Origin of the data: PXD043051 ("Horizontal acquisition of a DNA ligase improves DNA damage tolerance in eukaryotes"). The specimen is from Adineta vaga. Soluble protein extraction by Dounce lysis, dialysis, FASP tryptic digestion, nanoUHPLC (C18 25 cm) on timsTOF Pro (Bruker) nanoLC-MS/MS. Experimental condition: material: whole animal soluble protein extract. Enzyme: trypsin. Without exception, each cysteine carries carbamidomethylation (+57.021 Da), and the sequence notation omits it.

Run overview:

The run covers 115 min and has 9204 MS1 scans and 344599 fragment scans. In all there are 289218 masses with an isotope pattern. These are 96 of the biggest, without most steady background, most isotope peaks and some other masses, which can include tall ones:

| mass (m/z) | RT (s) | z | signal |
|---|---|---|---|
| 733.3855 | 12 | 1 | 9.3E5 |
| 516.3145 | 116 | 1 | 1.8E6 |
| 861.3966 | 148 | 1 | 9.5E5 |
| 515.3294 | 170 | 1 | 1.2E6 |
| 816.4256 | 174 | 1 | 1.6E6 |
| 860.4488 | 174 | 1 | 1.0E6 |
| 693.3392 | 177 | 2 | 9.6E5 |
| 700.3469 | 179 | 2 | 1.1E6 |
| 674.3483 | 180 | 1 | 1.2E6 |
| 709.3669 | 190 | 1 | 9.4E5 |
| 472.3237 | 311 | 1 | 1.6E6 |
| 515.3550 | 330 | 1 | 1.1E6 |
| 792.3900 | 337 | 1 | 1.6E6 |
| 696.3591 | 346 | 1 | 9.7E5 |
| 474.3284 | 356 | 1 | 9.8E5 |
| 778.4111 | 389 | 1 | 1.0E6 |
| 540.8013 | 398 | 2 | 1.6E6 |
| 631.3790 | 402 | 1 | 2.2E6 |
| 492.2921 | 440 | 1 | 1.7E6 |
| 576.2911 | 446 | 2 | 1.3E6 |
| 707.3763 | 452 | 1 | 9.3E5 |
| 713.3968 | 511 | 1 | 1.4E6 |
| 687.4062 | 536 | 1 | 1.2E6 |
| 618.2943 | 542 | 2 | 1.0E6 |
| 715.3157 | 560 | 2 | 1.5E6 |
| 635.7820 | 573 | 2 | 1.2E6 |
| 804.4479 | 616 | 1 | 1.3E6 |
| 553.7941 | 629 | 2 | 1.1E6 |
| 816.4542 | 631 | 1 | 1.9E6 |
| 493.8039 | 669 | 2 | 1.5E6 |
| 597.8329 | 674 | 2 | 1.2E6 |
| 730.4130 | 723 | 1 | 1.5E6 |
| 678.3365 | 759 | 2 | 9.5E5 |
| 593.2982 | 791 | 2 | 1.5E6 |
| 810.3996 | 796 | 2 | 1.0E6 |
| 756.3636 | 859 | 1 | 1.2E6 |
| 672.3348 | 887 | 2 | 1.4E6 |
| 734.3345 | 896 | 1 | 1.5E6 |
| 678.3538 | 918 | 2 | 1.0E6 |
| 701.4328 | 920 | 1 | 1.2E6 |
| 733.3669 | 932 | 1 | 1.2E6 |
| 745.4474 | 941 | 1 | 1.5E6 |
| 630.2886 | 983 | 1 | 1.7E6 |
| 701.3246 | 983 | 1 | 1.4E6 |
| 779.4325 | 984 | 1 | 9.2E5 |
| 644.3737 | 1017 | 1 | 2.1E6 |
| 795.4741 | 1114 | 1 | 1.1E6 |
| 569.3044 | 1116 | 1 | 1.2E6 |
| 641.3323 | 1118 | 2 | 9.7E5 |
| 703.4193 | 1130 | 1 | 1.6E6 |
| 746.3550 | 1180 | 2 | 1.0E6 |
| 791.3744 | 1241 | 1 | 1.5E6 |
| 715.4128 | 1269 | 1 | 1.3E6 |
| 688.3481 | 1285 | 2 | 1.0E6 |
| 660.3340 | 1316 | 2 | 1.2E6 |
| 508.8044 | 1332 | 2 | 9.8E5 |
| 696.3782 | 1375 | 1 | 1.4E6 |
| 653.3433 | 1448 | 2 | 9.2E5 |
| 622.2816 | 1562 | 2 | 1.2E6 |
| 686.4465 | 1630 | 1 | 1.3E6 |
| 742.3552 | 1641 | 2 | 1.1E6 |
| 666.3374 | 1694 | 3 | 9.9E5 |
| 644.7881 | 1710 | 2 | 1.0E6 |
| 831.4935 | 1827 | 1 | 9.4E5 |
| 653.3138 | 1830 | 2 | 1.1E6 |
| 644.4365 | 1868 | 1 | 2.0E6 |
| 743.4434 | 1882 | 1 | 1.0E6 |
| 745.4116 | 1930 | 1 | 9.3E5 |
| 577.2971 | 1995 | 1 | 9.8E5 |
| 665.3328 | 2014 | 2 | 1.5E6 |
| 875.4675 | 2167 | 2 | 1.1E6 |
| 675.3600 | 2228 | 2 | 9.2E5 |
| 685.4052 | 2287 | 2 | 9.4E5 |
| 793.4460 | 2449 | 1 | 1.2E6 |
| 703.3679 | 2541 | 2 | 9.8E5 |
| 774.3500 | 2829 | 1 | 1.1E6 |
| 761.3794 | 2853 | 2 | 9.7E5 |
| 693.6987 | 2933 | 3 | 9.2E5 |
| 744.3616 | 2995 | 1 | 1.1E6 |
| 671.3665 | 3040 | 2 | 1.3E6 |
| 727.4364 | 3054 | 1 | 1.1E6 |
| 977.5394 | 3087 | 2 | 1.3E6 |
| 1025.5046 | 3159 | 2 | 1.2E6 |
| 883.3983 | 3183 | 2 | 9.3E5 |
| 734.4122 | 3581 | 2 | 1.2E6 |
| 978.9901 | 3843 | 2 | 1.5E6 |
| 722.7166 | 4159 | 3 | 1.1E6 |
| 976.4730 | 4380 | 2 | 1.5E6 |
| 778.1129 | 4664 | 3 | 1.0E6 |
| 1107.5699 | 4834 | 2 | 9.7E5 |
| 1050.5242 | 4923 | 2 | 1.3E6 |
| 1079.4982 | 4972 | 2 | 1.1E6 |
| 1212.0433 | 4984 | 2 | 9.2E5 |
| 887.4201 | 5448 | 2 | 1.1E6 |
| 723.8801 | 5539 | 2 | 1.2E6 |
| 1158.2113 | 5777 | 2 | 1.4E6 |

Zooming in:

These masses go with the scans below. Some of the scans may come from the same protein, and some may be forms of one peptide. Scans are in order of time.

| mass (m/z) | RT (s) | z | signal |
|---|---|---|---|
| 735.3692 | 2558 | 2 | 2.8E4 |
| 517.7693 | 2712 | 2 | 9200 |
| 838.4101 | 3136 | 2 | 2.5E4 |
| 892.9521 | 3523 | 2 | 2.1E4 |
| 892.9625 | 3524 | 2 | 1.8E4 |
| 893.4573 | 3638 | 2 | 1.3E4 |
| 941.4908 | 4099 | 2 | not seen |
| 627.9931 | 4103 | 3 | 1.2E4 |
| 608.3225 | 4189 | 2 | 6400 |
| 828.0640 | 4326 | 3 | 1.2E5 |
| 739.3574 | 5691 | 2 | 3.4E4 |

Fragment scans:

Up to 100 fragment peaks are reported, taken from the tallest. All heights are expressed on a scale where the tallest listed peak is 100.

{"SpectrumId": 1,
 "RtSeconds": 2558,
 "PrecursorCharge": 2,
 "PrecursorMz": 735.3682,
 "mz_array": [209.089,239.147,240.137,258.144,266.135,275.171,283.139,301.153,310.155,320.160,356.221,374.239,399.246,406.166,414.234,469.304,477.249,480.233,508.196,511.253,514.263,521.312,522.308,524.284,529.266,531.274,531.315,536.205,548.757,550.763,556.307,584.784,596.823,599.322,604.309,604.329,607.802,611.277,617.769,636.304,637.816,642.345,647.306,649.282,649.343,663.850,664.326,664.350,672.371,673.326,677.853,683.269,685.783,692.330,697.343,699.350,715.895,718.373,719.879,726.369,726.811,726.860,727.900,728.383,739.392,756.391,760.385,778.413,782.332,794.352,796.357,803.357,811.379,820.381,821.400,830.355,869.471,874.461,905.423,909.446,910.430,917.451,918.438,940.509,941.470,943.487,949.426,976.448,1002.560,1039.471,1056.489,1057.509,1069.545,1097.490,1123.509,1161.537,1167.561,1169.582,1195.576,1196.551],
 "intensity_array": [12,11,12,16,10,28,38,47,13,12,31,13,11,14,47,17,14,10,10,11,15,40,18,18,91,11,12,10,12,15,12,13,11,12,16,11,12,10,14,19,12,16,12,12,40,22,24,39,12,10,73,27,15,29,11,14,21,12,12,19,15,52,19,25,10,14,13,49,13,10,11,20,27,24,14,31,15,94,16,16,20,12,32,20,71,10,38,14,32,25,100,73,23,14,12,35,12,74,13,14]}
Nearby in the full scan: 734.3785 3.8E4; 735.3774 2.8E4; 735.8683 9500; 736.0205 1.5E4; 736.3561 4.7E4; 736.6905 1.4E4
Candidate peptides: {"DGKLDYQEFVQK": "99%"}
Interpreted peaks:
| m/z | ion |
|---|---|
| 258.144 | y2-NH3 |
| 275.171 | y2 |
| 283.139 | b3-H2O |
| 301.153 | b3 |
| 374.239 | y3 |
| 414.234 | b4 |
| 511.253 | b5-H2O |
| 521.312 | y4 |
| 529.266 | b5 |
| 548.757 | b9^2+ |
| 649.343 | y10^2+ |
| 664.326 | a6 |
| 677.853 | y11^2+ |
| 692.330 | b6 |
| 726.369 | precursor-H2O^2+ |
| 726.860 | precursor-NH3^2+ |
| 760.385 | y6-H2O |
| 778.413 | y6 |
| 803.357 | b7-NH3 |
| 820.381 | b7 |
| 941.470 | y7 |
| 949.426 | b8 |
| 1039.471 | y8-NH3 |
| 1056.489 | y8 |
| 1167.561 | a10 |
| 1169.582 | y9 |
| 1195.576 | b10 |

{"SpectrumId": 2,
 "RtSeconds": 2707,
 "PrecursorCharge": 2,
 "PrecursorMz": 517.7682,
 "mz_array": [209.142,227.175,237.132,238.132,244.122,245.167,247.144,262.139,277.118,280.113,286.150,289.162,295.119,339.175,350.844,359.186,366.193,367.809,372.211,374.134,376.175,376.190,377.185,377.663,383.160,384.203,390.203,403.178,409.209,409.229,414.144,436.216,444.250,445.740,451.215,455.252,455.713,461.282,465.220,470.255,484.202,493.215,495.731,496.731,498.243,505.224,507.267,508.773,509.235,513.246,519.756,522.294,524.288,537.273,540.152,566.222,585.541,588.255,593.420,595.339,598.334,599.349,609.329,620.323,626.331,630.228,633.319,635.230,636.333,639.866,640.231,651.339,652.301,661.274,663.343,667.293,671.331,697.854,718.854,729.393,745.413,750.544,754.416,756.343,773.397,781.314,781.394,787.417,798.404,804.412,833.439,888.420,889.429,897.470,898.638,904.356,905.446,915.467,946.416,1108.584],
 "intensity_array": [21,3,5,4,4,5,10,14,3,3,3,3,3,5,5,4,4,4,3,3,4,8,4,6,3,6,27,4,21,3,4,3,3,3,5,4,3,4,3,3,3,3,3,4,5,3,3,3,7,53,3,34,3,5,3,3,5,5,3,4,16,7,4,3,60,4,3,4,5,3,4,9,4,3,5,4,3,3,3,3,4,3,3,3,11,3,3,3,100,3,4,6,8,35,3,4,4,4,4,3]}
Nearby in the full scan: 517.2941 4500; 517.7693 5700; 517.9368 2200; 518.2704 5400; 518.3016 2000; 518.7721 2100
Candidate peptides: {"HVFELFDK": "99%"}
Interpreted peaks:
| m/z | ion |
|---|---|
| 209.142 | a2 |
| 237.132 | b2 |
| 247.144 | internal-VF |
| 262.139 | y2 |
| 277.118 | internal-FE |
| 366.193 | b3-H2O |
| 376.190 | internal-VFE |
| 384.203 | b3 |
| 390.203 | internal-FEL |
| 409.209 | y3 |
| 508.773 | precursor-H2O^2+ |
| 513.246 | b4 |
| 522.294 | y4 |
| 537.273 | internal-FELF |
| 598.334 | a5 |
| 626.331 | b5 |
| 633.319 | y5-H2O |
| 651.339 | y5 |
| 773.397 | b6 |
| 798.404 | y6 |
| 888.420 | b7 |
| 897.470 | y7 |

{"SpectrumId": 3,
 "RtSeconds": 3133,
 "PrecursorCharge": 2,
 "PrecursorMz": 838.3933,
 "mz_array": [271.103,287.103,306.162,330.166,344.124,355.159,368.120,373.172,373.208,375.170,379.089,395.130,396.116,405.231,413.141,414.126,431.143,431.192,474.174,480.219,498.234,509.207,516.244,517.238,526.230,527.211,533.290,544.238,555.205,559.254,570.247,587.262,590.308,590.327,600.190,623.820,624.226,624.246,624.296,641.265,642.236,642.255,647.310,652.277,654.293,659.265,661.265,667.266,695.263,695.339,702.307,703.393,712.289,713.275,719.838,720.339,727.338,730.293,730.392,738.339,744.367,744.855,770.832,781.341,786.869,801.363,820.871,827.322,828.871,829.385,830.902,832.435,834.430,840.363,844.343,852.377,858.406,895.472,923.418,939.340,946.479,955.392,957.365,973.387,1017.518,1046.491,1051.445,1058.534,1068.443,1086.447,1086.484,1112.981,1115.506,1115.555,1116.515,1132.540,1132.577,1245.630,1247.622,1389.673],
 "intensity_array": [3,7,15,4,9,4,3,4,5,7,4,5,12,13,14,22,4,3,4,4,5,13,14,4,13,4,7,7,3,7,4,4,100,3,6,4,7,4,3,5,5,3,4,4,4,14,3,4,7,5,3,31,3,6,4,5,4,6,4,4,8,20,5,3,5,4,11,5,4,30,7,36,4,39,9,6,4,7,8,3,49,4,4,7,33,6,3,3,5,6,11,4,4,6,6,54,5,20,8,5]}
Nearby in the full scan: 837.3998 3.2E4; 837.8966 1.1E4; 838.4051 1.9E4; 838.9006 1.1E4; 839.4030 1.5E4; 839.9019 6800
Candidate peptides: {"NGDGSIDANEIGQVMR": "99%"}
Interpreted peaks:
| m/z | ion |
|---|---|
| 287.103 | b3 |
| 306.162 | y2 |
| 344.124 | b4 |
| 373.172 | internal-DGSI |
| 405.231 | y3 |
| 413.141 | b5-H2O |
| 414.126 | b5-NH3 |
| 516.244 | a6 |
| 526.230 | b6-H2O |
| 527.211 | b6-NH3 |
| 533.290 | y4 |
| 544.238 | b6 |
| 590.308 | y5 |
| 641.265 | b7-H2O |
| 642.236 | b7-NH3 |
| 659.265 | b7 |
| 695.339 | y13^2+ |
| 702.307 | a8 |
| 703.393 | y6 |
| 712.289 | b8-H2O |
| 713.275 | b8-NH3 |
| 730.293 | b8 |
| 827.322 | b9-NH3 |
| 829.385 | precursor-H2O^2+ |
| 832.435 | y7 |
| 844.343 | b9 |
| 946.479 | y8 |
| 955.392 | b10-H2O |
| 973.387 | b10 |
| 1017.518 | y9 |
| 1068.443 | b11-H2O |
| 1086.484 | b11 |
| 1115.506 | y10-NH3 |
| 1116.515 | y10-NH3 iso1 |
| 1132.540 | y10 |
| 1245.630 | y11 |
| 1389.673 | y13 |

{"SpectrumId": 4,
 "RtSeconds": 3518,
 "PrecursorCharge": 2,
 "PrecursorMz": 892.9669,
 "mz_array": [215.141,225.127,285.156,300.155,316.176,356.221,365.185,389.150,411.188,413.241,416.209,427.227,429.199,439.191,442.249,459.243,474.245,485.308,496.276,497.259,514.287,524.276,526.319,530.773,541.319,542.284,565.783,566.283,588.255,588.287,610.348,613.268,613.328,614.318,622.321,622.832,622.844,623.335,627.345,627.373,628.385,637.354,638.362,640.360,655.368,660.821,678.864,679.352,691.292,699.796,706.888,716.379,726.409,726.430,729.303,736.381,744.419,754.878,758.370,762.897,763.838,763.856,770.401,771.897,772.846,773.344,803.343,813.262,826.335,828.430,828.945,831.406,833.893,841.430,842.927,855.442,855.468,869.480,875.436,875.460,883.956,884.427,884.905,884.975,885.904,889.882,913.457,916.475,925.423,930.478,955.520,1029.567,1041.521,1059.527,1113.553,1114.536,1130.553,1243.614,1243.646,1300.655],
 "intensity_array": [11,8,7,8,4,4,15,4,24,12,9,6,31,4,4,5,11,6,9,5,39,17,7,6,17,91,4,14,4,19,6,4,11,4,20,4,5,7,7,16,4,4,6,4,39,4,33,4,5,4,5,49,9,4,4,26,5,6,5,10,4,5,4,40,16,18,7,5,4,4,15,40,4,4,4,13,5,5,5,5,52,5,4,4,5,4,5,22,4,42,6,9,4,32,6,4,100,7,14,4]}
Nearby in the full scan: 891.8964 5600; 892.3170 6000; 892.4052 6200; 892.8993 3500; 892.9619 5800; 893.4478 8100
Candidate peptides: {"EIADLIAEVDKNGNQR": "99%"}
Interpreted peaks:
| m/z | ion |
|---|---|
| 215.141 | a2 |
| 225.127 | b2-H2O |
| 300.155 | internal-IAD |
| 411.188 | b4-H2O |
| 413.241 | internal-IADL |
| 429.199 | b4 |
| 474.245 | y4 |
| 514.287 | a5 |
| 524.276 | b5-H2O |
| 542.284 | b5 |
| 565.783 | y10^2+ |
| 588.287 | y5 |
| 613.328 | y11-H2O^2+ |
| 622.321 | y11^2+ |
| 627.373 | a6 |
| 637.354 | b6-H2O |
| 655.368 | b6 |
| 678.864 | y12^2+ |
| 716.379 | y6 |
| 726.409 | b7 |
| 736.381 | y13^2+ |
| 762.897 | y14-H2O^2+ |
| 771.897 | y14^2+ |
| 828.430 | y15^2+ |
| 831.406 | y7 |
| 855.442 | b8 |
| 883.956 | precursor-H2O^2+ |
| 913.457 | y8-NH3 |
| 930.478 | y8 |
| 1041.521 | y9-H2O |
| 1059.527 | y9 |
| 1130.553 | y10 |
| 1243.646 | y11 |

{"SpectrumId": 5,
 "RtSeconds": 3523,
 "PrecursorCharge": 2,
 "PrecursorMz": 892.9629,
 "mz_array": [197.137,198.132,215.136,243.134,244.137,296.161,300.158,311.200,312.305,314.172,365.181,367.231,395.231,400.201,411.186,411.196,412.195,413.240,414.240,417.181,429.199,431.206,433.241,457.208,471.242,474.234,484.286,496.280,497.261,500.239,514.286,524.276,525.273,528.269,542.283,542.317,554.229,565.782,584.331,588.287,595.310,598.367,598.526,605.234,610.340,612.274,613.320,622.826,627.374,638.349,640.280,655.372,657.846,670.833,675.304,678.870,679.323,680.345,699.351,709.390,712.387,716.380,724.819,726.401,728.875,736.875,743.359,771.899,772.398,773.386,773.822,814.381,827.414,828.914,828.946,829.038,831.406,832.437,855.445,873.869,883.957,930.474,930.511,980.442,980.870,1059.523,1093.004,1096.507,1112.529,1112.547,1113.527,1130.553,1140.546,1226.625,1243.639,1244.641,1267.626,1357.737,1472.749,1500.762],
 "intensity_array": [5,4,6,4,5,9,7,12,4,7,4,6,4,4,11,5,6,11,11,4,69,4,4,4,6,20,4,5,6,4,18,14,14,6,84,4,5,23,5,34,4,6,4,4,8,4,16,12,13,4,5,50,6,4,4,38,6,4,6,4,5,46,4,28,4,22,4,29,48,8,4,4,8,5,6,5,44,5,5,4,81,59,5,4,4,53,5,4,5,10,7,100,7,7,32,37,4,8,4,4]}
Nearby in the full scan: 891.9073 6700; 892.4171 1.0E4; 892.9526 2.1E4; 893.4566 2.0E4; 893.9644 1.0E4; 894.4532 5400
Same precursor as scan 4 and at about the same time. Recurring here: scan 4's y7, y8, y9, y10, y10^2+, y11, y12^2+ and y14^2+.
Candidate peptides: {"EIADLIAEVDKNGNQR": "99%"}
Interpreted peaks:
| m/z | ion |
|---|---|
| 215.136 | a2 |
| 243.134 | b2 |
| 296.161 | b3-H2O |
| 300.158 | internal-IAD |
| 314.172 | b3 |
| 400.201 | y3-NH3 |
| 411.186 | b4-H2O |
| 413.240 | internal-IADL |
| 429.199 | b4 |
| 514.286 | a5 |
| 524.276 | b5-H2O |
| 542.283 | b5 |
| 565.782 | y10^2+ |
| 588.287 | y5 |
| 613.320 | y11-H2O^2+ |
| 627.374 | a6 |
| 655.372 | b6 |
| 678.870 | y12^2+ |
| 699.351 | y6-NH3 |
| 716.380 | y6 |
| 726.401 | b7 |
| 771.899 | y14^2+ |
| 772.398 | y14^2+ iso1 |
| 814.381 | y7-NH3 |
| 831.406 | y7 |
| 855.445 | b8 |
| 883.957 | precursor-H2O^2+ |
| 930.474 | y8 |
| 1059.523 | y9 |
| 1112.547 | y10-H2O |
| 1113.527 | y10-NH3 |
| 1130.553 | y10 |
| 1226.625 | y11-NH3 |
| 1243.639 | y11 |
| 1244.641 | y11 iso1 |

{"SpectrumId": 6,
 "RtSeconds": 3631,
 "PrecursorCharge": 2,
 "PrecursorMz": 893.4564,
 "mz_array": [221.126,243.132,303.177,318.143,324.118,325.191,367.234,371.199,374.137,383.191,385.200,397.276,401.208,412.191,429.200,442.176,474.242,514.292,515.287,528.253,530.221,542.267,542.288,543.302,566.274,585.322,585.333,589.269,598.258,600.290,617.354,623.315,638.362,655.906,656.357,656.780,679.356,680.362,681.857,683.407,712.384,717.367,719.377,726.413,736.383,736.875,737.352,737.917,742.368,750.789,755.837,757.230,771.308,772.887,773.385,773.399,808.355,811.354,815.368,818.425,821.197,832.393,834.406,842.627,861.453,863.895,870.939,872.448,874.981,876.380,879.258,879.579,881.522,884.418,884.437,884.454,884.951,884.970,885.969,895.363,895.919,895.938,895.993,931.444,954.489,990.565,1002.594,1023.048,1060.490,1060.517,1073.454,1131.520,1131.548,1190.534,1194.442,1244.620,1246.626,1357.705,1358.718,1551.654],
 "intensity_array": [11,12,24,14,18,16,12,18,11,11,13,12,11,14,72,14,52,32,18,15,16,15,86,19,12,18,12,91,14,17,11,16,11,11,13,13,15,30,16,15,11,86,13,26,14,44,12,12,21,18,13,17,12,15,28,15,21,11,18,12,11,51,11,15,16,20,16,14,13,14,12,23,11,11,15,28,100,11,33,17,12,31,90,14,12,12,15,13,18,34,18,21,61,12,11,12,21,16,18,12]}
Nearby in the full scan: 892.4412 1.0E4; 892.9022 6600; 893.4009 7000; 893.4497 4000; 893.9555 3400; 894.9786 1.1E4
Relative to scan 4, the neutral mass is about 0.98 Da heavier. The peaks in common include scan 4's b4, b5, b7 and y4. Shifted by that mass: scan 4's y5 to 589.269, y6 to 717.367, y7 to 832.393, y8 to 931.444, y9 to 1060.490.
Candidate peptides: {"EIADLIAEVDKN[Deamidated]GNQR": "98%"}
Interpreted peaks:
| m/z | ion |
|---|---|
| 243.132 | b2 |
| 303.177 | y2 |
| 429.200 | b4 |
| 474.242 | y4 |
| 542.288 | b5 |
| 566.274 | y10^2+ |
| 589.269 | y5 |
| 679.356 | y12^2+ |
| 717.367 | y6 |
| 726.413 | b7 |
| 736.875 | y13^2+ |
| 742.368 | b14^2+ |
| 815.368 | y7-NH3 |
| 832.393 | y7 |
| 884.454 | precursor-H2O^2+ |
| 884.951 | precursor-NH3^2+ |
| 931.444 | y8 |
| 1060.490 | y9 |
| 1131.548 | y10 |
| 1244.620 | y11 |
| 1357.705 | y12 |
| 1358.718 | y12 iso1 |

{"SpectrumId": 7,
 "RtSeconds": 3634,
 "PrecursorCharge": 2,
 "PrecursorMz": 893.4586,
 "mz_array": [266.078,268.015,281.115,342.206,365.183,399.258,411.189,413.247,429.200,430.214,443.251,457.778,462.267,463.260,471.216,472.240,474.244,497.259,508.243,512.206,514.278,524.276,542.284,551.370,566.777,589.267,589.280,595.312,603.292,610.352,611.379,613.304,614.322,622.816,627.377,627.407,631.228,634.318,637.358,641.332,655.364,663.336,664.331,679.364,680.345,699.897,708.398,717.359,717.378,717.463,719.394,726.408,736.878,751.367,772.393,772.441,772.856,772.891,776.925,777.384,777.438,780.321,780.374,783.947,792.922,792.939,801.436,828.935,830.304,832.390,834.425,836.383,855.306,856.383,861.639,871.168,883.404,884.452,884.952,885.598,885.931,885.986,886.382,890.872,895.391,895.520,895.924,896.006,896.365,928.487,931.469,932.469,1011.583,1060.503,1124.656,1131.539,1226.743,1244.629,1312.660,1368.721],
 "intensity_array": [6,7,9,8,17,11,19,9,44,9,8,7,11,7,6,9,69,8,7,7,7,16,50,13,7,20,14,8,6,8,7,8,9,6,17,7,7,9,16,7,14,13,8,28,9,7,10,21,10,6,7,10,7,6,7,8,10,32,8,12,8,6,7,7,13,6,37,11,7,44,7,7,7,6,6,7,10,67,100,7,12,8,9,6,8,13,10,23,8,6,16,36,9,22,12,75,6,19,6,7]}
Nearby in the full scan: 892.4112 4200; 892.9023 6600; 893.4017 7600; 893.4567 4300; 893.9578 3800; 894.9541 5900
The same precursor as scan 6 and at about the same time. The peaks in common include that scan's y5, y6, y7, y9, y10, y11, y12^2+ and y13^2+.
Candidate peptides: {"EIADLIAEVDKN[Deamidated]GNQR": "99%"}
Interpreted peaks:
| m/z | ion |
|---|---|
| 342.206 | internal-DLI |
| 411.189 | b4-H2O |
| 429.200 | b4 |
| 472.240 | internal-EVDK |
| 474.244 | y4 |
| 524.276 | b5-H2O |
| 542.284 | b5 |
| 589.267 | y5 |
| 622.816 | y11^2+ |
| 627.377 | a6 |
| 637.358 | b6-H2O |
| 655.364 | b6 |
| 679.364 | y12^2+ |
| 708.398 | b7-H2O |
| 717.359 | y6 |
| 726.408 | b7 |
| 736.878 | y13^2+ |
| 772.393 | y14^2+ |
| 828.935 | y15^2+ |
| 832.390 | y7 |
| 884.452 | precursor-H2O^2+ |
| 884.952 | precursor-NH3^2+ |
| 931.469 | y8 |
| 1060.503 | y9 |
| 1131.539 | y10 |
| 1244.629 | y11 |
| 1312.660 | b12 |

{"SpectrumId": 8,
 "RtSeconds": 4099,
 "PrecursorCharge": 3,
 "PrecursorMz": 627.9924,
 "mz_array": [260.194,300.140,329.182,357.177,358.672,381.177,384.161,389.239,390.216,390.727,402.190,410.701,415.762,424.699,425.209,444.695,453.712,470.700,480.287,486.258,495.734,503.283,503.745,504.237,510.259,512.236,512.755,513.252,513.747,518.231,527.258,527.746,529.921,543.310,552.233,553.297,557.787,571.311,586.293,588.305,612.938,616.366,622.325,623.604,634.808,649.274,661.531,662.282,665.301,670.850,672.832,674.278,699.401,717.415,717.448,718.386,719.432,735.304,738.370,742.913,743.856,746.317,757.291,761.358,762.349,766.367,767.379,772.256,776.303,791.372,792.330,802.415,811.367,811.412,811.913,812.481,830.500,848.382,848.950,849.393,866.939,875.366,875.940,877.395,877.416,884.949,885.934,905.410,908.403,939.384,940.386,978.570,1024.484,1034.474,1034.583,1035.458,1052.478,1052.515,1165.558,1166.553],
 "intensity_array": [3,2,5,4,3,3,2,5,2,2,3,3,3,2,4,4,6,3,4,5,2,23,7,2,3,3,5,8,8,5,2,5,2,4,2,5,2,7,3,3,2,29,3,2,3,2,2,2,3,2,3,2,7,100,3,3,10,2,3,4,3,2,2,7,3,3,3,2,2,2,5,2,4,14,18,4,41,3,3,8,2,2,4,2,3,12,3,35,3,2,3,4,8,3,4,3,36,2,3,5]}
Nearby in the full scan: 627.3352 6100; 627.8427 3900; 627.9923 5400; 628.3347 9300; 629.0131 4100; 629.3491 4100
Candidate peptides: {"LFDRDNSGFITINELK": "99%"}
Interpreted peaks:
| m/z | ion |
|---|---|
| 260.194 | y2 |
| 329.182 | internal-TIN |
| 357.177 | internal-INE |
| 381.177 | b6^2+ |
| 389.239 | y3 |
| 424.699 | b7^2+ |
| 444.695 | b8-NH3^2+ |
| 480.287 | y8-H2O^2+ |
| 486.258 | y4-NH3 |
| 503.283 | y4 |
| 518.231 | b9-NH3^2+ |
| 616.366 | y5 |
| 622.325 | precursor-NH3^3+ |
| 699.401 | y6-H2O |
| 717.415 | y6 |
| 738.370 | b13-H2O^2+ |
| 761.358 | b6 |
| 802.415 | y14-H2O^2+ |
| 811.412 | y14^2+ |
| 811.913 | y14^2+ iso1 |
| 812.481 | y7-H2O |
| 830.500 | y7 |
| 848.382 | b7 |
| 875.940 | y15-H2O^2+ |
| 877.416 | a8 |
| 884.949 | y15^2+ |
| 905.410 | b8 |
| 1024.484 | a9 |
| 1034.474 | b9-H2O |
| 1034.583 | y9 |
| 1035.458 | b9-NH3 |
| 1052.478 | b9 |
| 1165.558 | b10 |

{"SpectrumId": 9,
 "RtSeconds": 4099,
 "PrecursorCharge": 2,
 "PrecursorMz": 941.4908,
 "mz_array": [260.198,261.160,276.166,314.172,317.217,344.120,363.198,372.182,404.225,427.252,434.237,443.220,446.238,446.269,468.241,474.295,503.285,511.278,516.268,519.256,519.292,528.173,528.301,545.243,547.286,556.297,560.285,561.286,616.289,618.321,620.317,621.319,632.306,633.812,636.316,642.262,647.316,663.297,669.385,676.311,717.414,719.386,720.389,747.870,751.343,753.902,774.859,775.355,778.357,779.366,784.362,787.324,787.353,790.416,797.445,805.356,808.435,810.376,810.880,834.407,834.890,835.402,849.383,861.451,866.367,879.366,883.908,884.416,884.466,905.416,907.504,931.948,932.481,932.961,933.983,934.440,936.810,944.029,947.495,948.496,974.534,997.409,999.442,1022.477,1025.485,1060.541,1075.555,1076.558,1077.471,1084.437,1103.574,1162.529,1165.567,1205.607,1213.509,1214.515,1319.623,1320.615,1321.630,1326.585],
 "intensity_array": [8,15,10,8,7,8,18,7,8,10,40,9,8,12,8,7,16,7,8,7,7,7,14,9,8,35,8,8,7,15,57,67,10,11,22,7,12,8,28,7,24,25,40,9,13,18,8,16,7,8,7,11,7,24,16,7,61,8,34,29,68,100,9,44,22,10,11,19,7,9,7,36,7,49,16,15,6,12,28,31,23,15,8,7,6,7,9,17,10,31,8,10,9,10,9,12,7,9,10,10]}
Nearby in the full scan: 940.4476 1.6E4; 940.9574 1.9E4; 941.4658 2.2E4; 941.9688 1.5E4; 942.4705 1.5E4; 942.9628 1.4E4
Same neutral mass as scan 8, at another charge and at about the same time. The peaks in common include scan 8's b8, b10, y2, y4 and y6.
Candidate peptides: {"LFDRDNSGFITINELK": "90%"}
Interpreted peaks:
| m/z | ion |
|---|---|
| 260.198 | y2 |
| 261.160 | b2 |
| 503.285 | y4 |
| 633.812 | b11^2+ |
| 647.316 | b5 |
| 717.414 | y6 |
| 753.902 | y13^2+ |
| 905.416 | b8 |
| 932.481 | precursor-H2O^2+ |
| 1165.567 | b10 |
Looks chimeric with: IVYGGGACEIACAIEVAK, charge 2, m/z 940.97; its peaks: y3 317.217, b6 547.286, b8 778.357, y7 790.416, y8 861.451, y9 974.534, y10 1103.574

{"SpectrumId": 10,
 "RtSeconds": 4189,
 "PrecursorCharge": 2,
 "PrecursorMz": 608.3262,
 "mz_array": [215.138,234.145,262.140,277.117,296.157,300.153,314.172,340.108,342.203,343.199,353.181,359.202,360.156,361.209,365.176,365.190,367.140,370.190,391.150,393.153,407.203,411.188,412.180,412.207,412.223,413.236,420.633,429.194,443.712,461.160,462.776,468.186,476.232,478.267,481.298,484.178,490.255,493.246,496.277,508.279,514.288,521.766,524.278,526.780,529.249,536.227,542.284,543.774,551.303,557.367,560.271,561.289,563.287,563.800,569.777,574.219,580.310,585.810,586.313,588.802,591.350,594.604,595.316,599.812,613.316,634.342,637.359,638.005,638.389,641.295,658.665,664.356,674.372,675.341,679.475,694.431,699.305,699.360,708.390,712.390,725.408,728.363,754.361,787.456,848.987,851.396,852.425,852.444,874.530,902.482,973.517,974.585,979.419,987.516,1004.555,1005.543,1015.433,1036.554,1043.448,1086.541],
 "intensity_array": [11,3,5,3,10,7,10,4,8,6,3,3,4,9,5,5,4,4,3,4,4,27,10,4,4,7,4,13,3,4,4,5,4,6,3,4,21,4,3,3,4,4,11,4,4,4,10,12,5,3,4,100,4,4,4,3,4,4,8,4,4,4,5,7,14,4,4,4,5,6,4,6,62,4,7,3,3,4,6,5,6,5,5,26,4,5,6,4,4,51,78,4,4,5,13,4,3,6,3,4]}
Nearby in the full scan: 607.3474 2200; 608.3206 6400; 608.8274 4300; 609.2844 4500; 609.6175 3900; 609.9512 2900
Against scan 5, this peptide measures about 569.27 Da lighter. Recurring here: that scan's b3, b4 and b5. Shifted by that mass: scan 5's y7 to 262.140 (y2 here), y8 to 361.209 (y3 here), y9 to 490.255 (y4 here), y10 to 561.289 (y5 here), y11 to 674.372 (y6 here).
Candidate peptides: {"EIADLIAEVDK": "99%"}
Interpreted peaks:
| m/z | ion |
|---|---|
| 215.138 | a2 |
| 262.140 | y2 |
| 296.157 | b3-H2O |
| 314.172 | b3 |
| 342.203 | internal-DLI |
| 343.199 | y3-H2O |
| 361.209 | y3 |
| 411.188 | b4-H2O |
| 429.194 | b4 |
| 490.255 | y4 |
| 514.288 | a5 |
| 524.278 | b5-H2O |
| 542.284 | b5 |
| 561.289 | y5 |
| 599.812 | precursor-NH3^2+ |
| 637.359 | b6-H2O |
| 674.372 | y6 |
| 708.390 | b7-H2O |
| 787.456 | y7 |
| 902.482 | y8 |
| 973.517 | y9 |

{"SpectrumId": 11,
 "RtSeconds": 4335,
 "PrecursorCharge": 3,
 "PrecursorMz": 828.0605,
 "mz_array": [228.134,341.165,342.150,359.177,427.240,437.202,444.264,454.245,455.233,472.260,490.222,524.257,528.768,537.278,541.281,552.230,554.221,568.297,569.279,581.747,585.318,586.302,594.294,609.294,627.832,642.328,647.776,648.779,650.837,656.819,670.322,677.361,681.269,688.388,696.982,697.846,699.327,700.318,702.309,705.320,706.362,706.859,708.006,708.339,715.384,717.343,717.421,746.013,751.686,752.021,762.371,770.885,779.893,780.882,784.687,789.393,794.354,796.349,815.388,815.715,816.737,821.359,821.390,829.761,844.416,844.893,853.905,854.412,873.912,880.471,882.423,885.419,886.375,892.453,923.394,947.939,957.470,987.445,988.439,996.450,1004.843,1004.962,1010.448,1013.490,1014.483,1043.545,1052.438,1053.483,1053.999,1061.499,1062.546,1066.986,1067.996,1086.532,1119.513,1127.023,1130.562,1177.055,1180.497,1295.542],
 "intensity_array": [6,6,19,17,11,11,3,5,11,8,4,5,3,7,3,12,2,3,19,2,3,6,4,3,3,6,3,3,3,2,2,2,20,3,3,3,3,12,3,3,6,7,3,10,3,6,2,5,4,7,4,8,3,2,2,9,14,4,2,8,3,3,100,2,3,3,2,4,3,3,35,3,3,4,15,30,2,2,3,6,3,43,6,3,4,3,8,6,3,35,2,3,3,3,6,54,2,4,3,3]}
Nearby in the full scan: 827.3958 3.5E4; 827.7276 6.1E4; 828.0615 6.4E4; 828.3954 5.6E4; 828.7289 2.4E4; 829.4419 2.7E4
Candidate peptides: {"QVMLNM[Oxidation]GE[Methyl]K[Methyl]LNQEELEDMMR": "85%"}
Interpreted peaks:
| m/z | ion |
|---|---|
| 228.134 | b2 |
| 341.165 | b3-H2O |
| 342.150 | b3-NH3 |
| 359.177 | b3 |
| 437.202 | y3 |
| 444.264 | a4 |
| 454.245 | b4-H2O |
| 455.233 | b4-NH3 |
| 472.260 | b4 |
| 552.230 | y4 |
| 568.297 | b5-H2O |
| 569.279 | b5-NH3 |
| 581.747 | y9-H2O^2+ |
| 586.302 | b5 |
| 647.776 | y10^2+ |
| 681.269 | y5 |
| 706.859 | b12-H2O^2+ |
| 794.354 | y6 |
| 844.893 | b14^2+ |
| 892.453 | b15-H2O^2+ |
| 923.394 | y7 |
| 957.470 | b16-NH3^2+ |
| 1014.483 | b17-H2O^2+ |
| 1052.438 | y8 |
| 1053.483 | y17-H2O^2+ |
| 1053.999 | y17-NH3^2+ |
| 1119.513 | y18-NH3^2+ |
| 1180.497 | y9 |

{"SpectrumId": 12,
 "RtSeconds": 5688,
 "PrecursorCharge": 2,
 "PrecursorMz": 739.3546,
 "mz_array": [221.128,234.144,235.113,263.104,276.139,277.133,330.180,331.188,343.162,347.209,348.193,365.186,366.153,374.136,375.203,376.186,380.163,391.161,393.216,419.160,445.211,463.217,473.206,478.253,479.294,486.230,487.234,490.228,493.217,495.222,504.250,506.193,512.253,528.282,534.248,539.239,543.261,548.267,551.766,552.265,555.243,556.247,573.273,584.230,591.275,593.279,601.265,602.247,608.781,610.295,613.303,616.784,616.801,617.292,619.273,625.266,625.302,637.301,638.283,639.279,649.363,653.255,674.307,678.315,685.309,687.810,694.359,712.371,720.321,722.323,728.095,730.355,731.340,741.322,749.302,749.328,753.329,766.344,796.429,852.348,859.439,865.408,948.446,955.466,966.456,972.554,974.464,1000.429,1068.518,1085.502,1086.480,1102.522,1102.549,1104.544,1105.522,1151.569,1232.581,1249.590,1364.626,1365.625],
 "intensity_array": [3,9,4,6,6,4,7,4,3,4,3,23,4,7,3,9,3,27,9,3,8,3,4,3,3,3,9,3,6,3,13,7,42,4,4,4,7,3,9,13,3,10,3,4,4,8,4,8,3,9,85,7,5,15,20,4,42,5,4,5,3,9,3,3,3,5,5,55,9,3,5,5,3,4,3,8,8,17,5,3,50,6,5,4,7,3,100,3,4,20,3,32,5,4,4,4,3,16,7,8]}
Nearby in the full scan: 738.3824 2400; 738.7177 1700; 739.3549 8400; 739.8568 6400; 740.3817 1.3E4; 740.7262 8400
Candidate peptides: {"LDFQEFVSFMSK": "90%"}
Interpreted peaks:
| m/z | ion |
|---|---|
| 234.144 | y2 |
| 348.193 | a3 |
| 365.186 | y3 |
| 376.186 | b3 |
| 391.161 | internal-DFQ |
| 463.217 | internal-EFVS |
| 486.230 | b4-H2O |
| 495.222 | y4-NH3 |
| 504.250 | b4 |
| 512.253 | y4 |
| 551.766 | y9^2+ |
| 616.784 | y10-NH3^2+ |
| 625.302 | y10^2+ |
| 674.307 | y11-NH3^2+ |
| 730.355 | precursor-H2O^2+ |
| 948.446 | b8-H2O |
| 966.456 | b8 |
| 974.464 | y8 |
| 1085.502 | y9-NH3 |
| 1102.522 | y9 |
| 1249.590 | y10 |
| 1364.626 | y11 |
| 1365.625 | y11 iso1 |

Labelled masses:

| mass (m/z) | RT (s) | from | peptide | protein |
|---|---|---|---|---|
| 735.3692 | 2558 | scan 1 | DGKLDYQEFVQK | EF-hand domain-containing protein (A0A813PQV8) |
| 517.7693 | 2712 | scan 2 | HVFELFDK | EF-hand domain-containing protein (A0A813PQV8) |
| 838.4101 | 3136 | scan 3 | NGDGSIDANEIGQVMR | EF-hand domain-containing protein (A0A813PQV8) |
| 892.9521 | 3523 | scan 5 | EIADLIAEVDKNGNQR | EF-hand domain-containing protein (A0A813PQV8) |
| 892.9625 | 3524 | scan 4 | EIADLIAEVDKNGNQR | EF-hand domain-containing protein (A0A813PQV8) |
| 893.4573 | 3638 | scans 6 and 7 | EIADLIAEVDKN[Deamidated]GNQR | EF-hand domain-containing protein (A0A813PQV8) |
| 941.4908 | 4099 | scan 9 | LFDRDNSGFITINELK | EF-hand domain-containing protein (A0A813PQV8) |
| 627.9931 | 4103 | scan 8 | LFDRDNSGFITINELK | EF-hand domain-containing protein (A0A813PQV8) |
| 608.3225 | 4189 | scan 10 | EIADLIAEVDK | EF-hand domain-containing protein (A0A813PQV8) |
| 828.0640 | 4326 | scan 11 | QVMLNM[Oxidation]GE[Methyl]K[Methyl]LNQEELEDMMR | EF-hand domain-containing protein (A0A813PQV8) |
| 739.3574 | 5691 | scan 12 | LDFQEFVSFMSK | EF-hand domain-containing protein (A0A813PQV8) |

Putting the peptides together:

- Scans 1, 2, 3, 4, 5, 6, 7, 8, 9, 10, 11 and 12: 8 peptides of EF-hand domain-containing protein (EDS130_LOCUS18684, A0A813PQV8, Adineta ricciae). These scans cover residues 14-37, 47-74, 91-126 and 133-144 of its 148 residues.